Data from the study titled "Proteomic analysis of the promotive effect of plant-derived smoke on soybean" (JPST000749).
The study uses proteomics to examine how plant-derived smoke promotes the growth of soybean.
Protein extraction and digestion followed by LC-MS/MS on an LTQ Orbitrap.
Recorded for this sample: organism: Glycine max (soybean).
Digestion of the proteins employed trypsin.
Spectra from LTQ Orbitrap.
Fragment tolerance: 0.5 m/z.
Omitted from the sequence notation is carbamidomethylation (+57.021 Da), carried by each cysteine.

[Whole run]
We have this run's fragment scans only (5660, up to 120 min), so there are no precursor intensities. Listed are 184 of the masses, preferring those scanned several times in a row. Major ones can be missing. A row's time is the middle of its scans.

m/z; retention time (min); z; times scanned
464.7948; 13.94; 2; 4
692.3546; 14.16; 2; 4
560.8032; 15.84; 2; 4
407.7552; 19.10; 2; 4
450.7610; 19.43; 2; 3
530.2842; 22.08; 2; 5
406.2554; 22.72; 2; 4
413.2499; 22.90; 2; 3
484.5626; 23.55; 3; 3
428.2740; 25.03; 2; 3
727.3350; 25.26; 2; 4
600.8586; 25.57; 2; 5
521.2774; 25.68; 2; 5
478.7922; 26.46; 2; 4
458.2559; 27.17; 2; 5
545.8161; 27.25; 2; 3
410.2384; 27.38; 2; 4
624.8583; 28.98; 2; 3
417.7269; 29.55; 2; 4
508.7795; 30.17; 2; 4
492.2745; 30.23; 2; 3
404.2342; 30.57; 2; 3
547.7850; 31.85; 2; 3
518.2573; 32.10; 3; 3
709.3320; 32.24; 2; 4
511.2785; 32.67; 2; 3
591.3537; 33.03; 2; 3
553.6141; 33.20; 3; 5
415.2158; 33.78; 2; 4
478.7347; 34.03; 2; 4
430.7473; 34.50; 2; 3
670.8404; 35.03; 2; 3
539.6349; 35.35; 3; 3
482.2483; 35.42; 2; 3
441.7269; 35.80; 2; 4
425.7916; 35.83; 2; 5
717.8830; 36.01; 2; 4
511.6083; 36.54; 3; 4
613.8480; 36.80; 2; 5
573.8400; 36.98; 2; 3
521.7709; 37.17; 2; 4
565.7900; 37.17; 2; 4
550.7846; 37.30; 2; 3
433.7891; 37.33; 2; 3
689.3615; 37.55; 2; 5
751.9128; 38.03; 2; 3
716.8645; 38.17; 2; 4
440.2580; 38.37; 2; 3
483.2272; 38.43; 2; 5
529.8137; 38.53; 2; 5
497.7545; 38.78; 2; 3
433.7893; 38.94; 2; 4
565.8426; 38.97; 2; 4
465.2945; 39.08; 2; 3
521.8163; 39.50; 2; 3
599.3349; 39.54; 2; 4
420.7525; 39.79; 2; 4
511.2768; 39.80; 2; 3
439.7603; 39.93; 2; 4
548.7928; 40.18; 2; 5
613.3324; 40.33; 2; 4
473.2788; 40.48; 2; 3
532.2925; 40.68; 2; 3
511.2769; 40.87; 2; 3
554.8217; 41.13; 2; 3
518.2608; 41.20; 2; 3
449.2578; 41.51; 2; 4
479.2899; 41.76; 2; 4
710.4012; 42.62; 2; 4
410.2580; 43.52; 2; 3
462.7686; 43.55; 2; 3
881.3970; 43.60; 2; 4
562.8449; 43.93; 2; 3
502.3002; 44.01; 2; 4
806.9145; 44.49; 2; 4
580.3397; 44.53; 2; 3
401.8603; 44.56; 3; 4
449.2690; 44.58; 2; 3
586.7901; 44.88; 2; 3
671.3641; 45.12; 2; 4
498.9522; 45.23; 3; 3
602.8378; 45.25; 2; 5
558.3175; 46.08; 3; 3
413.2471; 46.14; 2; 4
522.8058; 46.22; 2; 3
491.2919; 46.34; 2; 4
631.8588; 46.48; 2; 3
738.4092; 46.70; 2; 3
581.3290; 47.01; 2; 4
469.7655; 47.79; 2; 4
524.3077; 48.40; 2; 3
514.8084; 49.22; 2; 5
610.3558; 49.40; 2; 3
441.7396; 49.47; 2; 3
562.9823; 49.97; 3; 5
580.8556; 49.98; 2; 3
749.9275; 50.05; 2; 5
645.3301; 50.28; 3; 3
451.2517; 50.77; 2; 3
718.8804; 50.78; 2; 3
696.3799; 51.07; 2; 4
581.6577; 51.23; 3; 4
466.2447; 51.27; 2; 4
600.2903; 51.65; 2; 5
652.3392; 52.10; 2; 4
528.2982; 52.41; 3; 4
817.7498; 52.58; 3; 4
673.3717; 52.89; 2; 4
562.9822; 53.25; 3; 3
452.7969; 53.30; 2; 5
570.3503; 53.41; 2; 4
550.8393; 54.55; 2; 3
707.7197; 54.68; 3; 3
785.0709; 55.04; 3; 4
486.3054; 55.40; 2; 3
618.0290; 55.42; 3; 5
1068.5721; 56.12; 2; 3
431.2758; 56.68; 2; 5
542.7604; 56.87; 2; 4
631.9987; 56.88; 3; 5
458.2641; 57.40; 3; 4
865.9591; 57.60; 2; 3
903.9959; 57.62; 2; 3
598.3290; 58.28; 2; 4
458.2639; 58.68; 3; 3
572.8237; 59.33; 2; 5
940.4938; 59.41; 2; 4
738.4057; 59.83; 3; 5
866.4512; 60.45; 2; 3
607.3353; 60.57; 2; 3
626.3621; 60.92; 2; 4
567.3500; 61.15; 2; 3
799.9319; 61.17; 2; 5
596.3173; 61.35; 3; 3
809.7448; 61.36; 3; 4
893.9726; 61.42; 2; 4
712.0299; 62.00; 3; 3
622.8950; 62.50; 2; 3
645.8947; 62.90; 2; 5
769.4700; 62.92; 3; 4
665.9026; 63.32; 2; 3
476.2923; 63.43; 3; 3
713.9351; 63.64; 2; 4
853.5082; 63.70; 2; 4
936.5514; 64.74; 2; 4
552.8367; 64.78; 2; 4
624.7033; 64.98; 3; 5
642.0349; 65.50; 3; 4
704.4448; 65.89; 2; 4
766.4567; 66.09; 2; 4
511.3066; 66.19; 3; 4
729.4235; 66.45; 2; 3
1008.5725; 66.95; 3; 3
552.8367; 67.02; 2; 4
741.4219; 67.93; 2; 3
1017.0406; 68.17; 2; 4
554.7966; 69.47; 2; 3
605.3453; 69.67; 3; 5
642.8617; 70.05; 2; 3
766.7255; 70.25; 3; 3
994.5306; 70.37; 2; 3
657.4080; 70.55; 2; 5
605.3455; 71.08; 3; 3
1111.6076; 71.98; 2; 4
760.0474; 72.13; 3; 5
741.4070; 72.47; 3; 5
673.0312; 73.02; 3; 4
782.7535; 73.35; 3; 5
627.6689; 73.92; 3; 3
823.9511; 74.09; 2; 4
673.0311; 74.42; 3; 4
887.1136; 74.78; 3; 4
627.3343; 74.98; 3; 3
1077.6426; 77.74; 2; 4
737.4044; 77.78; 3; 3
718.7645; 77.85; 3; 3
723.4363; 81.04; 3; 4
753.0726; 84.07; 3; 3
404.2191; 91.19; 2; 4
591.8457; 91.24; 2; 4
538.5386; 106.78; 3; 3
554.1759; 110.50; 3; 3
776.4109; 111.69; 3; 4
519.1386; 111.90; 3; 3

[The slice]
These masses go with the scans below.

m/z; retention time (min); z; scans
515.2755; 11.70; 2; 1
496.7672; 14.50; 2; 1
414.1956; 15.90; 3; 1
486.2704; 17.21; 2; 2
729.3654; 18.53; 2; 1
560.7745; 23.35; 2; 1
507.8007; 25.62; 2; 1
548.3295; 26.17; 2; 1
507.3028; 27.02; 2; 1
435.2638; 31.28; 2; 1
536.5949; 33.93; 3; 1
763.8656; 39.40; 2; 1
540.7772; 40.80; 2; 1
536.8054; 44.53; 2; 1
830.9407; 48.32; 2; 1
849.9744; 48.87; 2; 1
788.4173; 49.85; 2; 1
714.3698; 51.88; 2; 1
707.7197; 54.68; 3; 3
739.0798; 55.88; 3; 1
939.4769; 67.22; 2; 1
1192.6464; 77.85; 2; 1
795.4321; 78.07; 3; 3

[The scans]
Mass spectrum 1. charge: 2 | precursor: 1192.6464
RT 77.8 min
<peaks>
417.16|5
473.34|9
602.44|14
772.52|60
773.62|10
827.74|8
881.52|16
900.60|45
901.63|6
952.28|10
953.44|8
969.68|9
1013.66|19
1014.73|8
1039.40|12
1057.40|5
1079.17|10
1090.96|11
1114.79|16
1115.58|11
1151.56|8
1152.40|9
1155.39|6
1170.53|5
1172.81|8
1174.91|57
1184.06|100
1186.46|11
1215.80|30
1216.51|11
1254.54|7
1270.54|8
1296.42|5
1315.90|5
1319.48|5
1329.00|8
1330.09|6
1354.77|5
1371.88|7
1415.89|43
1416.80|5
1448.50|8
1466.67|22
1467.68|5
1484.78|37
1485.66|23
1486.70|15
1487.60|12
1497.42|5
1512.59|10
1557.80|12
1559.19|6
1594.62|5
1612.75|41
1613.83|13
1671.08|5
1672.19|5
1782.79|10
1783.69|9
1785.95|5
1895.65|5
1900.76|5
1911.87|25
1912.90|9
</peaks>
Top candidate: NIWANDLAASLTTLQGLEGIVGK
ID confidence: firm
Fragment annotation: y5 = 473.34; y6 = 602.44; y8 = 772.52; y8 13C = 773.62; b8-NH3 = 881.52; y9 = 900.60; y9 13C = 901.63; b9 = 969.68; y10 = 1013.66; y10 13C = 1014.73; b10-NH3 = 1039.40; y21^2+ = 1079.17; y11 = 1114.79; b11-H2O = 1151.56; precursor-H2O^2+ = 1184.06; y12 = 1215.80; b12 = 1270.54; y13 = 1329.00; y13 13C = 1330.09; b13-NH3 = 1354.77; b13 = 1371.88; y14 = 1415.89; y14 13C = 1416.80; b14-H2O = 1466.67; b14 = 1484.78; b14 13C = 1485.66; y16 = 1557.80; b15 = 1612.75; b15 13C = 1613.83; y17 = 1671.08; y17 13C = 1672.19; b17 = 1782.79; b17 13C = 1783.69; y18 = 1785.95; b18 = 1911.87; b18 13C = 1912.90

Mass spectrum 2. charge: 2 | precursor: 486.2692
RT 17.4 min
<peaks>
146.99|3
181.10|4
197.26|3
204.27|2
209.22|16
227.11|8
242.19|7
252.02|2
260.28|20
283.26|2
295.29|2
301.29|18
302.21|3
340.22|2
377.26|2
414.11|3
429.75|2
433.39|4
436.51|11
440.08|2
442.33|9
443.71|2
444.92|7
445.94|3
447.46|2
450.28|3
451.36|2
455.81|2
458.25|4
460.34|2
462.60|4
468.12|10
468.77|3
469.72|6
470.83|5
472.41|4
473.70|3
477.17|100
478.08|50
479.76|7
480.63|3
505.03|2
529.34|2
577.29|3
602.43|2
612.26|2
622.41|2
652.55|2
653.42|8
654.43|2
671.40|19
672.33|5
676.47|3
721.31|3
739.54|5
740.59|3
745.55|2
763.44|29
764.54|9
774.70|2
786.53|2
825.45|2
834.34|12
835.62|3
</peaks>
Top candidate: HASVYLPGK
ID confidence: firm
Fragment annotation: a2 = 181.10; y2 = 204.27; b2 = 209.22; y3-H2O = 283.26; y3 = 301.29; b4-H2O = 377.26; precursor-H2O^2+ = 477.17; y5 = 577.29; b6-H2O = 653.42; b6-H2O 13C = 654.43; b6 = 671.40; b6 13C = 672.33; y6 = 676.47; y7-H2O = 745.55; y7 = 763.44; y7 13C = 764.54; b8 = 825.45; y8 = 834.34

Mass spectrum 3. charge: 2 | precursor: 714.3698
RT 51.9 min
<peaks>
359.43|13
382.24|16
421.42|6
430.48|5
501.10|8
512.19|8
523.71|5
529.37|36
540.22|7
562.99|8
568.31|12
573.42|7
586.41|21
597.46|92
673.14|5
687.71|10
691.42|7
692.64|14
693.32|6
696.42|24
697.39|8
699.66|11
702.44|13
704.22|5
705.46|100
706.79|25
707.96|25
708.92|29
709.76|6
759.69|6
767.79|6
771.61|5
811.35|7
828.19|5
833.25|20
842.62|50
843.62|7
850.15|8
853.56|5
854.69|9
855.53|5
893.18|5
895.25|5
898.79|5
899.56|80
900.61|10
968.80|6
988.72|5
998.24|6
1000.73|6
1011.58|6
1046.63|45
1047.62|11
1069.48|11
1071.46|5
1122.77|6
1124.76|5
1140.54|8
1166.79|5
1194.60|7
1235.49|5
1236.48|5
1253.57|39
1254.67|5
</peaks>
Top candidate: SFFFGPSEVAAIR
ID confidence: firm
Fragment annotation: y3 = 359.43; b3 = 382.24; y4 = 430.48; y5 or b4 = 529.37; b5-H2O = 568.31; b5 = 586.41; y11^2+ = 597.46; precursor-H2O^2+ = 705.46; y8 = 842.62; y8 13C = 843.62; y9 = 899.56; y9 13C = 900.61; y10 = 1046.63; y10 13C = 1047.62; b10 = 1069.48; b11 = 1140.54; b12 = 1253.57; b12 13C = 1254.67

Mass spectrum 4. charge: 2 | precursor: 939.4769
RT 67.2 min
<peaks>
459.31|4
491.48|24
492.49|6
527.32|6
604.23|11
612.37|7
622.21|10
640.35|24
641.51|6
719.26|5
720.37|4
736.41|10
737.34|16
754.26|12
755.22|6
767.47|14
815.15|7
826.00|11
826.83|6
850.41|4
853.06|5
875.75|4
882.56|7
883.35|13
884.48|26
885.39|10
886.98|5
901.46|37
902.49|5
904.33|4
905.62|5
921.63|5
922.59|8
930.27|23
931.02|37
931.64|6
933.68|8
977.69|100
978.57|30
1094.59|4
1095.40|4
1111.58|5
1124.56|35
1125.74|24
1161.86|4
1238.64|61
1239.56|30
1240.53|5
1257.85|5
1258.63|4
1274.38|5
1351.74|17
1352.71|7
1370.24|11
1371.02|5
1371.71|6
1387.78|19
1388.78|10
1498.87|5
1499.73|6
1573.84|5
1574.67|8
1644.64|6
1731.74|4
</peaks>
Top candidate: YSEFINFPIYIWASK
ID confidence: fair
Close rivals: YSEFINFPIYLWASK (speculative)
These differ only by I and L, which have the same mass.
Fragment annotation under the best match: y4 = 491.48; y4 13C = 492.49; b4 = 527.32; y5 = 604.23; a5 = 612.37; b5-H2O = 622.21; b5 = 640.35; b5 13C = 641.51; b6-H2O = 736.41; b6-NH3 = 737.34; b6 = 754.26; b6 13C = 755.22; y6 = 767.47; b7-H2O = 883.35; b7-NH3 = 884.48; b7-NH3 13C = 885.39; b7 = 901.46; b7 13C = 902.49; precursor-H2O^2+ = 930.27; y8 = 977.69; y8 13C = 978.57; b9-NH3 = 1094.59; b9 = 1111.58; y9 = 1124.56; y9 13C = 1125.74; y10 = 1238.64; y10 13C = 1239.56; y11 = 1351.74; y11 13C = 1352.71; b11 = 1387.78; b11 13C = 1388.78; y12 = 1498.87; b12 = 1573.84; b14 = 1731.74

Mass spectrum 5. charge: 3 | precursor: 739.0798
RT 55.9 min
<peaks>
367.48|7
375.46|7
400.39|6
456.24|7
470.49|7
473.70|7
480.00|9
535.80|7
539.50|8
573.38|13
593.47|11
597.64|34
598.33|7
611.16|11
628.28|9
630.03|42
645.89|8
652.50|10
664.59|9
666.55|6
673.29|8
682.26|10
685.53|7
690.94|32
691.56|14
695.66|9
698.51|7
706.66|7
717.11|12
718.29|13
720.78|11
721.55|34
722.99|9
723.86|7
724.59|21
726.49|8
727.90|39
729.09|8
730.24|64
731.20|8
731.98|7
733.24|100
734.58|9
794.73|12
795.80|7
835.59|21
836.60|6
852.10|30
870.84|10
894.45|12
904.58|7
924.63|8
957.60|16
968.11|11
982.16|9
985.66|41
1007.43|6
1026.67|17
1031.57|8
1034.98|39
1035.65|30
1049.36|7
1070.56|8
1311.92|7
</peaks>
Top candidate: LPNLHFIPVNISNQDGPIVK
ID confidence: firm
Fragment annotation: y4 = 456.24; y10^2+ = 535.80; b10^2+ = 573.38; y6 = 628.28; b11^2+ = 630.03; b12-H2O^2+ = 664.59; b12^2+ = 673.29; y13^2+ = 690.94; b13-H2O^2+ = 721.55; b13^2+ = 730.24; precursor-H2O^3+ = 733.24; b14^2+ = 794.73; b7 = 835.59; b7 13C = 836.60; b15^2+ = 852.10; a8 = 904.58; y9 = 957.60; b18^2+ = 985.66; b9 = 1031.57; b19^2+ = 1034.98; y10 = 1070.56

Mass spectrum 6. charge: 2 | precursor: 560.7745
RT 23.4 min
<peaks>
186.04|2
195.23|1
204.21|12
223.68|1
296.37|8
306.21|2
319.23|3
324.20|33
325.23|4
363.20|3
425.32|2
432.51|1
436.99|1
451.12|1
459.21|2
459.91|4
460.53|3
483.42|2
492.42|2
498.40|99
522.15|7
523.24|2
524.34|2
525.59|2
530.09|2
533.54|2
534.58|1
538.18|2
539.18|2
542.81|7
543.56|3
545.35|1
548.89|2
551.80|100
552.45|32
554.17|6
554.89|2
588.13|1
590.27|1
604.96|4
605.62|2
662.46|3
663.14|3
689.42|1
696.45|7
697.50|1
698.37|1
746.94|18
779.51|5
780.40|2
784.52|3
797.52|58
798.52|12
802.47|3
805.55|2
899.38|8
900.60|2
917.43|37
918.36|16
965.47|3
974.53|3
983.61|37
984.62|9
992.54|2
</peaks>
Top candidate: HWTYTIDGK
ID confidence: firm
Fragment annotation: y2 = 204.21; a2 = 296.37; y3 = 319.23; b2 = 324.20; precursor-H2O^2+ = 551.80; y6 = 696.45; y6 13C = 697.50; y7-H2O = 779.51; b6-H2O = 784.52; y7 = 797.52; y7 13C = 798.52; b6 = 802.47; b7-H2O = 899.38; b7 = 917.43; b7 13C = 918.36; y8-H2O = 965.47; b8 = 974.53; y8 = 983.61; y8 13C = 984.62

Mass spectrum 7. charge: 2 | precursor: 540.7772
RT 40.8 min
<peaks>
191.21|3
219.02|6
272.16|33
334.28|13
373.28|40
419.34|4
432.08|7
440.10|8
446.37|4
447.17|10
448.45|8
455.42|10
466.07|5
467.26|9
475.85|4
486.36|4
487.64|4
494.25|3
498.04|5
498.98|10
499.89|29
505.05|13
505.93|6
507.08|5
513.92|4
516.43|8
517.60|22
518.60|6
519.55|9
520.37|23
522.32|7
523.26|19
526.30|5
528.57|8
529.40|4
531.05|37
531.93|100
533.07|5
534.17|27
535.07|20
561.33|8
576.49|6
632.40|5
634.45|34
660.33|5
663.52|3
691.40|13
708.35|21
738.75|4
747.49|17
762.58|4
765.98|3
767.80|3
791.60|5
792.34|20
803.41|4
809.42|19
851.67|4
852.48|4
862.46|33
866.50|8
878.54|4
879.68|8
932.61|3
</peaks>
Top candidate: AFDLNFTPR
ID confidence: firm
Fragment annotation: a2 = 191.21; y2 = 272.16; b3 = 334.28; y3 = 373.28; b4 = 447.17; y4 = 520.37; precursor-H2O^2+ = 531.93; b5 = 561.33; y5 = 634.45; b6-NH3 = 691.40; b6 = 708.35; y6 = 747.49; b7-NH3 = 792.34; b7 = 809.42; y7 = 862.46; a8 = 878.54

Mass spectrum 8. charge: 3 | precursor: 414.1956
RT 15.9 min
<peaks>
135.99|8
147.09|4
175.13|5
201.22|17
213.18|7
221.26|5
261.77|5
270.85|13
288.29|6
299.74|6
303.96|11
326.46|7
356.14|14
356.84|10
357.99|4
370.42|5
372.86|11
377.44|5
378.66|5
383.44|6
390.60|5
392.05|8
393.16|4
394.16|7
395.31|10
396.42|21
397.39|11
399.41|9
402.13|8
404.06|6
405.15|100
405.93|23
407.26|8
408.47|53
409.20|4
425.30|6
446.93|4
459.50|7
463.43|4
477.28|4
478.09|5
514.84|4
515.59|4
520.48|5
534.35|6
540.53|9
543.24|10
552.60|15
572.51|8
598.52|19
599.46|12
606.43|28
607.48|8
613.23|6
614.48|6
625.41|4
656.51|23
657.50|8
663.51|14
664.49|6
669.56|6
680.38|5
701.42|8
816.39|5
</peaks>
Top candidate: HGETFEDHIR
ID confidence: firm
Fragment annotation: y1 = 175.13; y4^2+ = 270.85; y2 = 288.29; y3-H2O or b4-H2O = 407.26; b8^2+ = 477.28; y4 = 540.53; y9-H2O^2+ = 543.24; y9^2+ = 552.60; b6 = 701.42

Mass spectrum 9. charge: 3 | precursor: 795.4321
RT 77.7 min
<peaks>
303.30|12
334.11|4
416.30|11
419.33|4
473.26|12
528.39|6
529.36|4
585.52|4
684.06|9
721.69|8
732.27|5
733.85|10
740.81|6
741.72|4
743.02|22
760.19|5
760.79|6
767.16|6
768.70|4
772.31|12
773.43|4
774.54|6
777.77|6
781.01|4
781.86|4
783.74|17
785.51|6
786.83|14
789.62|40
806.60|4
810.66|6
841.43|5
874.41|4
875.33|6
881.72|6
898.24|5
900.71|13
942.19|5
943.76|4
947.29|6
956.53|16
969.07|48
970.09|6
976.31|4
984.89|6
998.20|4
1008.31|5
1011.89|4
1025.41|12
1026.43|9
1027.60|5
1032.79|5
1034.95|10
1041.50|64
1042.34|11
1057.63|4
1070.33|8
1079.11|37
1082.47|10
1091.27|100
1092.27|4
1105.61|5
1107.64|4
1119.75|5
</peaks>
The same neutral mass as scan 1, at another charge and at about the same time. The peaks in common include that scan's y5, y8, y9 and y21^2+.
Top candidate: NIWANDLAASLTTLQGLEGIVGK
ID confidence: good
Fragment annotation: y3 = 303.30; y4 = 416.30; y5 = 473.26; b14-H2O^2+ = 733.85; b14^2+ = 743.02; y8 = 772.31; y8 13C = 773.43; precursor-H2O^3+ = 789.62; y9 = 900.71; b18^2+ = 956.53; b20^2+ = 1041.50; y21^2+ = 1079.11; b21^2+ = 1091.27; b22^2+ = 1119.75

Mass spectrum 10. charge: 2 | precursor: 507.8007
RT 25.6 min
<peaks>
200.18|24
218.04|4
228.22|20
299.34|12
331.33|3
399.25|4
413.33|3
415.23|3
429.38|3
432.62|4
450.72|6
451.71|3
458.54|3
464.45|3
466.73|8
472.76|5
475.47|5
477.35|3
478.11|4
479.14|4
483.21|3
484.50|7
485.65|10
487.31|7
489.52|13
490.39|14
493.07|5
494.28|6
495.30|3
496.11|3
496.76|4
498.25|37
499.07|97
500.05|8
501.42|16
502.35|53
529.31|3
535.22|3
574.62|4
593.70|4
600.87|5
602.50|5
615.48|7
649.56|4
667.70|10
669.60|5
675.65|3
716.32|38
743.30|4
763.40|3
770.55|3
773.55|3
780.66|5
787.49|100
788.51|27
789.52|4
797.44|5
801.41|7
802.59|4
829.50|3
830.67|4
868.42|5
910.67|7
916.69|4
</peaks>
Top candidate: NLANSALIAK
ID confidence: firm
Fragment annotation: a2 or y2-H2O = 200.18; b2 = 228.22; b3 = 299.34; y3 = 331.33; b4 = 413.33; b5-NH3 = 483.21; precursor-H2O^2+ = 499.07; y6 = 602.50; y7 = 716.32; y8-NH3 = 770.55; y8 = 787.49; y8 13C = 788.51; b8 = 797.44; b9 = 868.42

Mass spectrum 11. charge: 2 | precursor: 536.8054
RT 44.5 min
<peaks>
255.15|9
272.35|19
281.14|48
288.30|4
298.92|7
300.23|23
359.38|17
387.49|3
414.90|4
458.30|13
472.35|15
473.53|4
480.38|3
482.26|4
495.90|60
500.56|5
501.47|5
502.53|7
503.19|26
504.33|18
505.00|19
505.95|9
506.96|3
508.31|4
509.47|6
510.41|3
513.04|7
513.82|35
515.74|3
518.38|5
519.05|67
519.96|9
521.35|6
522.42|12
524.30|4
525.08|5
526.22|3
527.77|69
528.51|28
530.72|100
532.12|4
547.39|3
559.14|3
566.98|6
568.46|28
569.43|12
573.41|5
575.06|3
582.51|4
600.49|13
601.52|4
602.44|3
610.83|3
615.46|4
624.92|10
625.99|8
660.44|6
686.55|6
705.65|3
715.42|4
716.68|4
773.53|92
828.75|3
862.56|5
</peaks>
Top candidate: WLSLDPTLK
ID confidence: good
Fragment annotation: a2 = 272.35; b2 = 300.23; a3 = 359.38; y4 = 458.30; a4 = 472.35; b4-H2O = 482.26; precursor-H2O^2+ = 527.77; y5 = 573.41; b5 = 615.46; y6 = 686.55; y7 = 773.53

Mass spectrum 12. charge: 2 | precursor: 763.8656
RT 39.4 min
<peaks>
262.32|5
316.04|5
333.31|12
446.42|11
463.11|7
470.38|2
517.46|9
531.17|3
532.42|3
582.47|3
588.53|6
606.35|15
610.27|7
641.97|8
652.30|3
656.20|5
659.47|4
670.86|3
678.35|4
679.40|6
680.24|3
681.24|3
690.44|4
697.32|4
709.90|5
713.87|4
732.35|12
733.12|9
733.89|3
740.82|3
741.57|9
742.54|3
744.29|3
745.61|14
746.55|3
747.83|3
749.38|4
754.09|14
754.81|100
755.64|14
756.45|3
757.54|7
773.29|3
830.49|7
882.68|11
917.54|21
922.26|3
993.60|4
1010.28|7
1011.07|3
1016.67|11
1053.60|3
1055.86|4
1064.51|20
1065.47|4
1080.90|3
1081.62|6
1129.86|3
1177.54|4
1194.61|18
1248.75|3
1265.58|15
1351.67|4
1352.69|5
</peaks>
Top candidate: DEAFFSGNAAALASR
ID confidence: firm
Fragment annotation: y2 = 262.32; y3 = 333.31; y4 = 446.42; b4 = 463.11; y5 = 517.46; y6 = 588.53; y12^2+ = 606.35; b5 = 610.27; y13^2+ = 641.97; y7 = 659.47; b6-H2O = 679.40; b6 = 697.32; precursor-H2O^2+ = 754.81; y9 = 830.49; y10 = 917.54; b9-NH3 = 922.26; b10 = 1010.28; a11 = 1053.60; y11 or b11-NH3 = 1064.51; b11 = 1081.62; b12-NH3 = 1177.54; b12 = 1194.61; b13 = 1265.58; b14 = 1352.69

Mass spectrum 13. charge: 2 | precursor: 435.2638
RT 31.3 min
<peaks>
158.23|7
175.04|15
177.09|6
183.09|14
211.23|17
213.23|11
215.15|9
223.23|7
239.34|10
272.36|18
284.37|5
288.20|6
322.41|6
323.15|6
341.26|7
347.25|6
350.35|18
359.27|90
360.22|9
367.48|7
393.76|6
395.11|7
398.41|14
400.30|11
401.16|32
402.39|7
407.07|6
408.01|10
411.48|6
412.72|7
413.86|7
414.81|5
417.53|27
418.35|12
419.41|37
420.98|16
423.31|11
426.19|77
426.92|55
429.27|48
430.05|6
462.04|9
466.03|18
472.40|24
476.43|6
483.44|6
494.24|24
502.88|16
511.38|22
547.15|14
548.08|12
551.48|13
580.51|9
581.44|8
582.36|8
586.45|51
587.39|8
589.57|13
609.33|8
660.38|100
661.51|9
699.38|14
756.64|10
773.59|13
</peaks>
Top candidate: LGLNLSPR
ID confidence: firm
Fragment annotation: y1-NH3 = 158.23; y1 = 175.04; y2 = 272.36; b3 = 284.37; y6^2+ = 350.35; y3 = 359.27; y3 13C = 360.22; b4 = 398.41; precursor-H2O^2+ = 426.19; y4 = 472.40; a5 = 483.44; b5 = 511.38; b6-H2O = 580.51; y5 = 586.45; y5 13C = 587.39; y6 = 699.38; y7 = 756.64

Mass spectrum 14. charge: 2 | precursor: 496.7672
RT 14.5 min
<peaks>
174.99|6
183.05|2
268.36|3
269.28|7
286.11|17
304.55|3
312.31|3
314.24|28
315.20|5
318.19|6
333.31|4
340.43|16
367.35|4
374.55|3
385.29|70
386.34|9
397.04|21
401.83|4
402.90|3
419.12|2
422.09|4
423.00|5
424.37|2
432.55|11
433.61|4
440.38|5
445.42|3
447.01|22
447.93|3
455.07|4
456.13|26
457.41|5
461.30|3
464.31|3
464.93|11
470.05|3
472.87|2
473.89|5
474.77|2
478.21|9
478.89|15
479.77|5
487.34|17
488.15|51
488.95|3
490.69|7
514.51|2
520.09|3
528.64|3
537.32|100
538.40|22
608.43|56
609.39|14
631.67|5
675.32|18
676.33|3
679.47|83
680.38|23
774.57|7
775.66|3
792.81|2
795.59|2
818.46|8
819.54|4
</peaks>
Top candidate: [Acetyl]-SAIAAPQHR
ID confidence: firm
Fragment annotation: b2-H2O = 183.05; a3 = 286.11; y2 = 312.31; b3 = 314.24; y6^2+ = 340.43; b4-H2O = 367.35; b4 = 385.29; b4 13C = 386.34; y7^2+ = 397.04; y8^2+ = 432.55; y3 = 440.38; precursor-H2O^2+ = 488.15; y4 = 537.32; y4 13C = 538.40; y5 = 608.43; y5 13C = 609.39; y6 = 679.47; y6 13C = 680.38; b8 = 818.46; b8 13C = 819.54

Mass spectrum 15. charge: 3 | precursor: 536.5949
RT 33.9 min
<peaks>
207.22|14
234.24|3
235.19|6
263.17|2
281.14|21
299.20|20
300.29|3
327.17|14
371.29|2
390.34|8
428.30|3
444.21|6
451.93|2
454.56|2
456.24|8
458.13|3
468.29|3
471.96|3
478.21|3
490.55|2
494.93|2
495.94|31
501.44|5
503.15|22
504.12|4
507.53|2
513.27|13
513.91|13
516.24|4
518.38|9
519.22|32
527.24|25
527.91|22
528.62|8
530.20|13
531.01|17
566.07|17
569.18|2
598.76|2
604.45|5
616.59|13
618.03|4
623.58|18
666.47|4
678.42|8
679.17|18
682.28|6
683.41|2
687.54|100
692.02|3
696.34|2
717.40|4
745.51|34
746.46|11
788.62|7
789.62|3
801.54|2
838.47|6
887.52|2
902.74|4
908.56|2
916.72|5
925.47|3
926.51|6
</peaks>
Top candidate: SFQDVHDLYEGGIK
ID confidence: firm
Fragment annotation: a2 = 207.22; b2 = 235.19; y3-H2O = 299.20; y7^2+ = 390.34; b8^2+ = 471.96; b4 = 478.21; y5 = 503.15; y5 13C = 504.12; y9^2+ = 516.24; precursor-H2O^3+ = 531.01; y10^2+ = 566.07; y11^2+ = 623.58; y12^2+ = 687.54; b6-H2O = 696.34

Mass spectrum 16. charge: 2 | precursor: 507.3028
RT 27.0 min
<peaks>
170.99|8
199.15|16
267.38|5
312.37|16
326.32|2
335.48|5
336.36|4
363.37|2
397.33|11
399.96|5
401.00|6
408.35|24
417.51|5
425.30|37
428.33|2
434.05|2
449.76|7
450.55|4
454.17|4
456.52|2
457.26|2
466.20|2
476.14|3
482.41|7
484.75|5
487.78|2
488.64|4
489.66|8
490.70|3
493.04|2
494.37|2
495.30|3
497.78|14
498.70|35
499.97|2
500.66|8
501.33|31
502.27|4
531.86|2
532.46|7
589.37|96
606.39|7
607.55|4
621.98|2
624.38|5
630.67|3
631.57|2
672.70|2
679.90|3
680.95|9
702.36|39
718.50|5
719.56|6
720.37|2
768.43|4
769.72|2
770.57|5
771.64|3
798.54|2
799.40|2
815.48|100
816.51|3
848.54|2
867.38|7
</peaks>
Top candidate: VVILGDGNVK
ID confidence: firm
Fragment annotation: b2 = 199.15; b3 = 312.37; a4 = 397.33; y8^2+ or b4-NH3 = 408.35; b4 = 425.30; b5 = 482.41; precursor-H2O^2+ = 498.70; y6 = 589.37; y7 = 702.36; b8 = 768.43; y8 = 815.48; y8 13C = 816.51; b9 = 867.38

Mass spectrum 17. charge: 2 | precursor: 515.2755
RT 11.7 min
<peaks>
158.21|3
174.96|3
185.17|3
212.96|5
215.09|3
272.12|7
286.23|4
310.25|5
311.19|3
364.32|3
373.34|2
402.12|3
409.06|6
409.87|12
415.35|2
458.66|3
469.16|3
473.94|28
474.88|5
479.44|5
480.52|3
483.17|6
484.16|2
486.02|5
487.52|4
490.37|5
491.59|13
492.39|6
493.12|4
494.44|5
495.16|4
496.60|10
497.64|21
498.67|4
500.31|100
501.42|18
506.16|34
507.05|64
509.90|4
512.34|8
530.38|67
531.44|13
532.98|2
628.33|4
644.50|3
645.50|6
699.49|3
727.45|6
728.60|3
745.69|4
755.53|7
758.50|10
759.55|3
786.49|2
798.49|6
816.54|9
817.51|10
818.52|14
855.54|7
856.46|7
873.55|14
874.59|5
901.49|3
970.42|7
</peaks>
Top candidate: RDLDQVAGR
ID confidence: firm
Fragment annotation: y1-NH3 = 158.21; b2 = 272.12; y3-NH3 = 286.23; b4 = 500.31; b4 13C = 501.42; precursor-H2O^2+ = 506.16; y5-H2O = 512.34; y5 = 530.38; y5 13C = 531.44; a6 = 699.49; b6 = 727.45; b6 13C = 728.60; y7 = 758.50; y7 13C = 759.55; b7 = 798.49; y8 = 873.55; y8 13C = 874.59

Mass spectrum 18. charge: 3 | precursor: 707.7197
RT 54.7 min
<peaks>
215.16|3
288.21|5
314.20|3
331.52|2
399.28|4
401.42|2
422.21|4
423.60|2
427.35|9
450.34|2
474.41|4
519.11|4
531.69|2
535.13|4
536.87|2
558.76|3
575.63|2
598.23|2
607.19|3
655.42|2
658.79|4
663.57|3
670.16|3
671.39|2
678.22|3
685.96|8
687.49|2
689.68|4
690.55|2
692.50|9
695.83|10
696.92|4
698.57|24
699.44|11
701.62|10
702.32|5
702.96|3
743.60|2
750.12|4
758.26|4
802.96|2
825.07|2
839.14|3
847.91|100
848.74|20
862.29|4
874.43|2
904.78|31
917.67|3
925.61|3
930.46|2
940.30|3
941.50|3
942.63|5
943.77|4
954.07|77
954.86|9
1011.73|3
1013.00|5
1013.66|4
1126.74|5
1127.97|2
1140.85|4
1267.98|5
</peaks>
Top candidate: TLVLPVPSFNVINGGSHAGNK
ID confidence: good
Fragment annotation: b2 = 215.16; b3 = 314.20; b4 = 427.35; a7 or y14-H2O^2+ = 692.50; y14^2+ = 701.62; y15^2+ = 750.12; y17^2+ = 847.91; y18^2+ = 904.78; y19^2+ = 954.07

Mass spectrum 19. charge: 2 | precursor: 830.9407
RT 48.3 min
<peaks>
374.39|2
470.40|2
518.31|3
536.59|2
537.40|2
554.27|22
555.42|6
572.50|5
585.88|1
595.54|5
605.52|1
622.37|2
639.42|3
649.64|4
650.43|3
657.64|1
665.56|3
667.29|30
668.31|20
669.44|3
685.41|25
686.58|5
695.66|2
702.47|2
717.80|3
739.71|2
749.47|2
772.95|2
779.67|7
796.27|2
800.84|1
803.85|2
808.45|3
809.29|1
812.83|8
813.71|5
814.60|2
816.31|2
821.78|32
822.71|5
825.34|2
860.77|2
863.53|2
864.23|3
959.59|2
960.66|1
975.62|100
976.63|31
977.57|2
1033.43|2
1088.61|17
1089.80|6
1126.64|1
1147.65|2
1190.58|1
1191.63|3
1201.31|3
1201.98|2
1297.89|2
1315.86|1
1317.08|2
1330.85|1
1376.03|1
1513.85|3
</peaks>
Top candidate: EAGSNLLPVNFNGLSK as its M+1 isotope
ID confidence: firm
Fragment annotation: y5 = 518.31; b6-H2O = 554.27; b6 = 572.50; y6 = 665.56; b7-H2O = 667.29; b7 = 685.41; b7 13C = 686.58; y7 = 779.67; precursor-H2O^2+ = 821.78; y9 = 975.62; y9 13C = 976.63; y10 = 1088.61; y10 13C = 1089.80

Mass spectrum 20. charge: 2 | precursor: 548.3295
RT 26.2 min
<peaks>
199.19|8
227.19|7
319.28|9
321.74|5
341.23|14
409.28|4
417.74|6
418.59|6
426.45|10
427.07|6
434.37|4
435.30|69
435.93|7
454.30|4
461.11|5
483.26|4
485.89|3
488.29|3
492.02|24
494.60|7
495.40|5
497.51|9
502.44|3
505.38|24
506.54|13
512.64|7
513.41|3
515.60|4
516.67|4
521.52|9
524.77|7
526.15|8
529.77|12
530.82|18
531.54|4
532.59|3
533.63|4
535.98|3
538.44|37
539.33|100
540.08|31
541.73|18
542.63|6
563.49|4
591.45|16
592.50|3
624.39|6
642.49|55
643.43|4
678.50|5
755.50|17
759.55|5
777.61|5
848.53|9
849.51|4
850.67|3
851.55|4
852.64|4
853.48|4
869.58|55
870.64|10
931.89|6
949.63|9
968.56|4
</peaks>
Top candidate: LLNLHSVATK
ID confidence: firm
Fragment annotation: a2 = 199.19; b2 = 227.19; y3 = 319.28; y6^2+ = 321.74; b3 = 341.23; a4 or y8-H2O^2+ = 426.45; y8^2+ = 435.30; b4 = 454.30; y9^2+ = 492.02; y5 = 505.38; precursor-H2O^2+ = 539.33; a5 = 563.49; b5 = 591.45; b5 13C = 592.50; y6-H2O = 624.39; y6 = 642.49; y6 13C = 643.43; b6 = 678.50; y7 = 755.50; b7-H2O = 759.55; b7 = 777.61; b8 = 848.53; b8 13C = 849.51; y8-H2O = 851.55; y8 = 869.58; y8 13C = 870.64; b9 = 949.63

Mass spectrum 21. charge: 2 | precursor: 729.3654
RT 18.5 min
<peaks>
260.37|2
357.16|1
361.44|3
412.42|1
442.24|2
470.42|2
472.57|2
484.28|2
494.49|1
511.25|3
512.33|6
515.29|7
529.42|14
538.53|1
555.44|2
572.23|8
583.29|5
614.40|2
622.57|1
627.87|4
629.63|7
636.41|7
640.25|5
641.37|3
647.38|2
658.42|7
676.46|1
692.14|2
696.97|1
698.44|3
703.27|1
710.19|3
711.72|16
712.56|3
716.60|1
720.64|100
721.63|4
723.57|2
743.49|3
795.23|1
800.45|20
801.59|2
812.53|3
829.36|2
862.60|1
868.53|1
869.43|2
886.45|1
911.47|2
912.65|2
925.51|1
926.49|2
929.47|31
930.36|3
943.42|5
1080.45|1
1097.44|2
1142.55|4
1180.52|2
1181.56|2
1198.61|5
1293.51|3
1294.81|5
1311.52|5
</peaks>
Top candidate: SVENVEGNGGPGTIK
ID confidence: firm
Fragment annotation: y3 = 361.44; b5-H2O = 511.25; b5-NH3 = 512.33; y5 = 515.29; b5 = 529.42; y6 = 572.23; y13^2+ = 636.41; b6-H2O = 640.25; b6 = 658.42; b7-NH3 = 698.44; precursor-H2O^2+ = 720.64; y8 = 743.49; y9 = 800.45; y9 13C = 801.59; b8-NH3 = 812.53; b8 = 829.36; b10-NH3 = 926.49; y10 = 929.47; y10 13C = 930.36; b10 = 943.42; b12 = 1097.44; y12 = 1142.55; b13 = 1198.61; b14-H2O = 1293.51; b14 = 1311.52

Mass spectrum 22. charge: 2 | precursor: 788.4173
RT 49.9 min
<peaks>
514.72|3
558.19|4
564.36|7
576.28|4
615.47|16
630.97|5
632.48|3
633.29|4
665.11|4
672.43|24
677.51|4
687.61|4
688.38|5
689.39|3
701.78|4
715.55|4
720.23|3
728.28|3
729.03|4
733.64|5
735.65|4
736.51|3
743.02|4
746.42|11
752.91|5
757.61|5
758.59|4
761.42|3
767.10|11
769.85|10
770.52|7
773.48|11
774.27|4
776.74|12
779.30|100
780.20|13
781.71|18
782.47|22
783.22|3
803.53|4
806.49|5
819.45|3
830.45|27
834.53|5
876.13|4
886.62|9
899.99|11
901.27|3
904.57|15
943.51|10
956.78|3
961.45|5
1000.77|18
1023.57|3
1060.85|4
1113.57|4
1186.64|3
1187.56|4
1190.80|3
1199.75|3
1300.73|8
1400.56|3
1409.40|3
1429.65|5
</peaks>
Top candidate: SIDFIGLGTGPELEK
ID confidence: firm
Fragment annotation: b5 = 576.28; y5 = 615.47; y12^2+ = 630.97; b6 = 633.29; y6 = 672.43; y13^2+ = 688.38; b7 = 746.42; y7 = 773.48; precursor-H2O^2+ = 779.30; b8 = 803.53; y8 = 830.45; b9-H2O = 886.62; b9 = 904.57; y9 or b10-H2O = 943.51; y10 = 1000.77; y11 = 1113.57; b12 = 1187.56; b13 = 1300.73

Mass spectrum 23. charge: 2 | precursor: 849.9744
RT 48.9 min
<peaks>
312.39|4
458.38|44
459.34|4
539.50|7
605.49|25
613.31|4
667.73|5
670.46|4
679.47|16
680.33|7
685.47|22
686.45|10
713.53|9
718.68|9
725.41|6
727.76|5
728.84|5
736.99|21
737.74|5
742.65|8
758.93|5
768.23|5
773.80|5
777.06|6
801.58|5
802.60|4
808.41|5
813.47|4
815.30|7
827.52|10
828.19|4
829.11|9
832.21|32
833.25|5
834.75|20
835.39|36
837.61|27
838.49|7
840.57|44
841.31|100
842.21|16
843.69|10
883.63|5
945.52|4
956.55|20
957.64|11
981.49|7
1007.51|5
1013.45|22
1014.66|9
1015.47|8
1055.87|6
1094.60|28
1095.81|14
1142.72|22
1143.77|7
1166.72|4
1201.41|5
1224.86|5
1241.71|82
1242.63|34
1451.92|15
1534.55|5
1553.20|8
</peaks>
Top candidate: LLDNTSVTHLFPITK
ID confidence: good
Close rivals: LLDQSSVTHLFPITK (speculative)
Another sequence also explains some of the peaks.
Fragment annotation under the best match: y4 = 458.38; y4 13C = 459.34; y5 = 605.49; y12^2+ = 679.47; y6 = 718.68; b7-H2O = 725.41; y13^2+ = 736.99; b8-NH3 = 827.52; y7-H2O = 837.61; precursor-H2O^2+ = 841.31; y8 = 956.55; y8 13C = 957.64; b9 = 981.49; b10 = 1094.60; y10 = 1142.72; y10 13C = 1143.77; b11 = 1241.71; b11 13C = 1242.63; b13 = 1451.92

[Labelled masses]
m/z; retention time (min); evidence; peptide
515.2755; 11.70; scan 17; RDLDQVAGR
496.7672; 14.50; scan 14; [Acetyl]-SAIAAPQHR
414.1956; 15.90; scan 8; HGETFEDHIR
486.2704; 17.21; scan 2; HASVYLPGK
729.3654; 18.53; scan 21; SVENVEGNGGPGTIK
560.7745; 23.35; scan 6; HWTYTIDGK
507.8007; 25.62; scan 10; NLANSALIAK
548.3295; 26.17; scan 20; LLNLHSVATK
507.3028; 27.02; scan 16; VVILGDGNVK
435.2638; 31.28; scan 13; LGLNLSPR
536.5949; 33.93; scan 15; SFQDVHDLYEGGIK
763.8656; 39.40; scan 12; DEAFFSGNAAALASR
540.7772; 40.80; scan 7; AFDLNFTPR
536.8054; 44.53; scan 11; WLSLDPTLK
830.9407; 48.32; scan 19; EAGSNLLPVNFNGLSK as its M+1 isotope
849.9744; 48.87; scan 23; LLDNTSVTHLFPITK
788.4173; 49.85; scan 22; SIDFIGLGTGPELEK
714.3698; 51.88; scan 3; SFFFGPSEVAAIR
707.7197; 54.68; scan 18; TLVLPVPSFNVINGGSHAGNK
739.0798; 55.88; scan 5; LPNLHFIPVNISNQDGPIVK
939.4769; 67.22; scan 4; YSEFINFPIYIWASK (I or L uncertain)
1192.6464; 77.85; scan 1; NIWANDLAASLTTLQGLEGIVGK
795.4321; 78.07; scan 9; NIWANDLAASLTTLQGLEGIVGK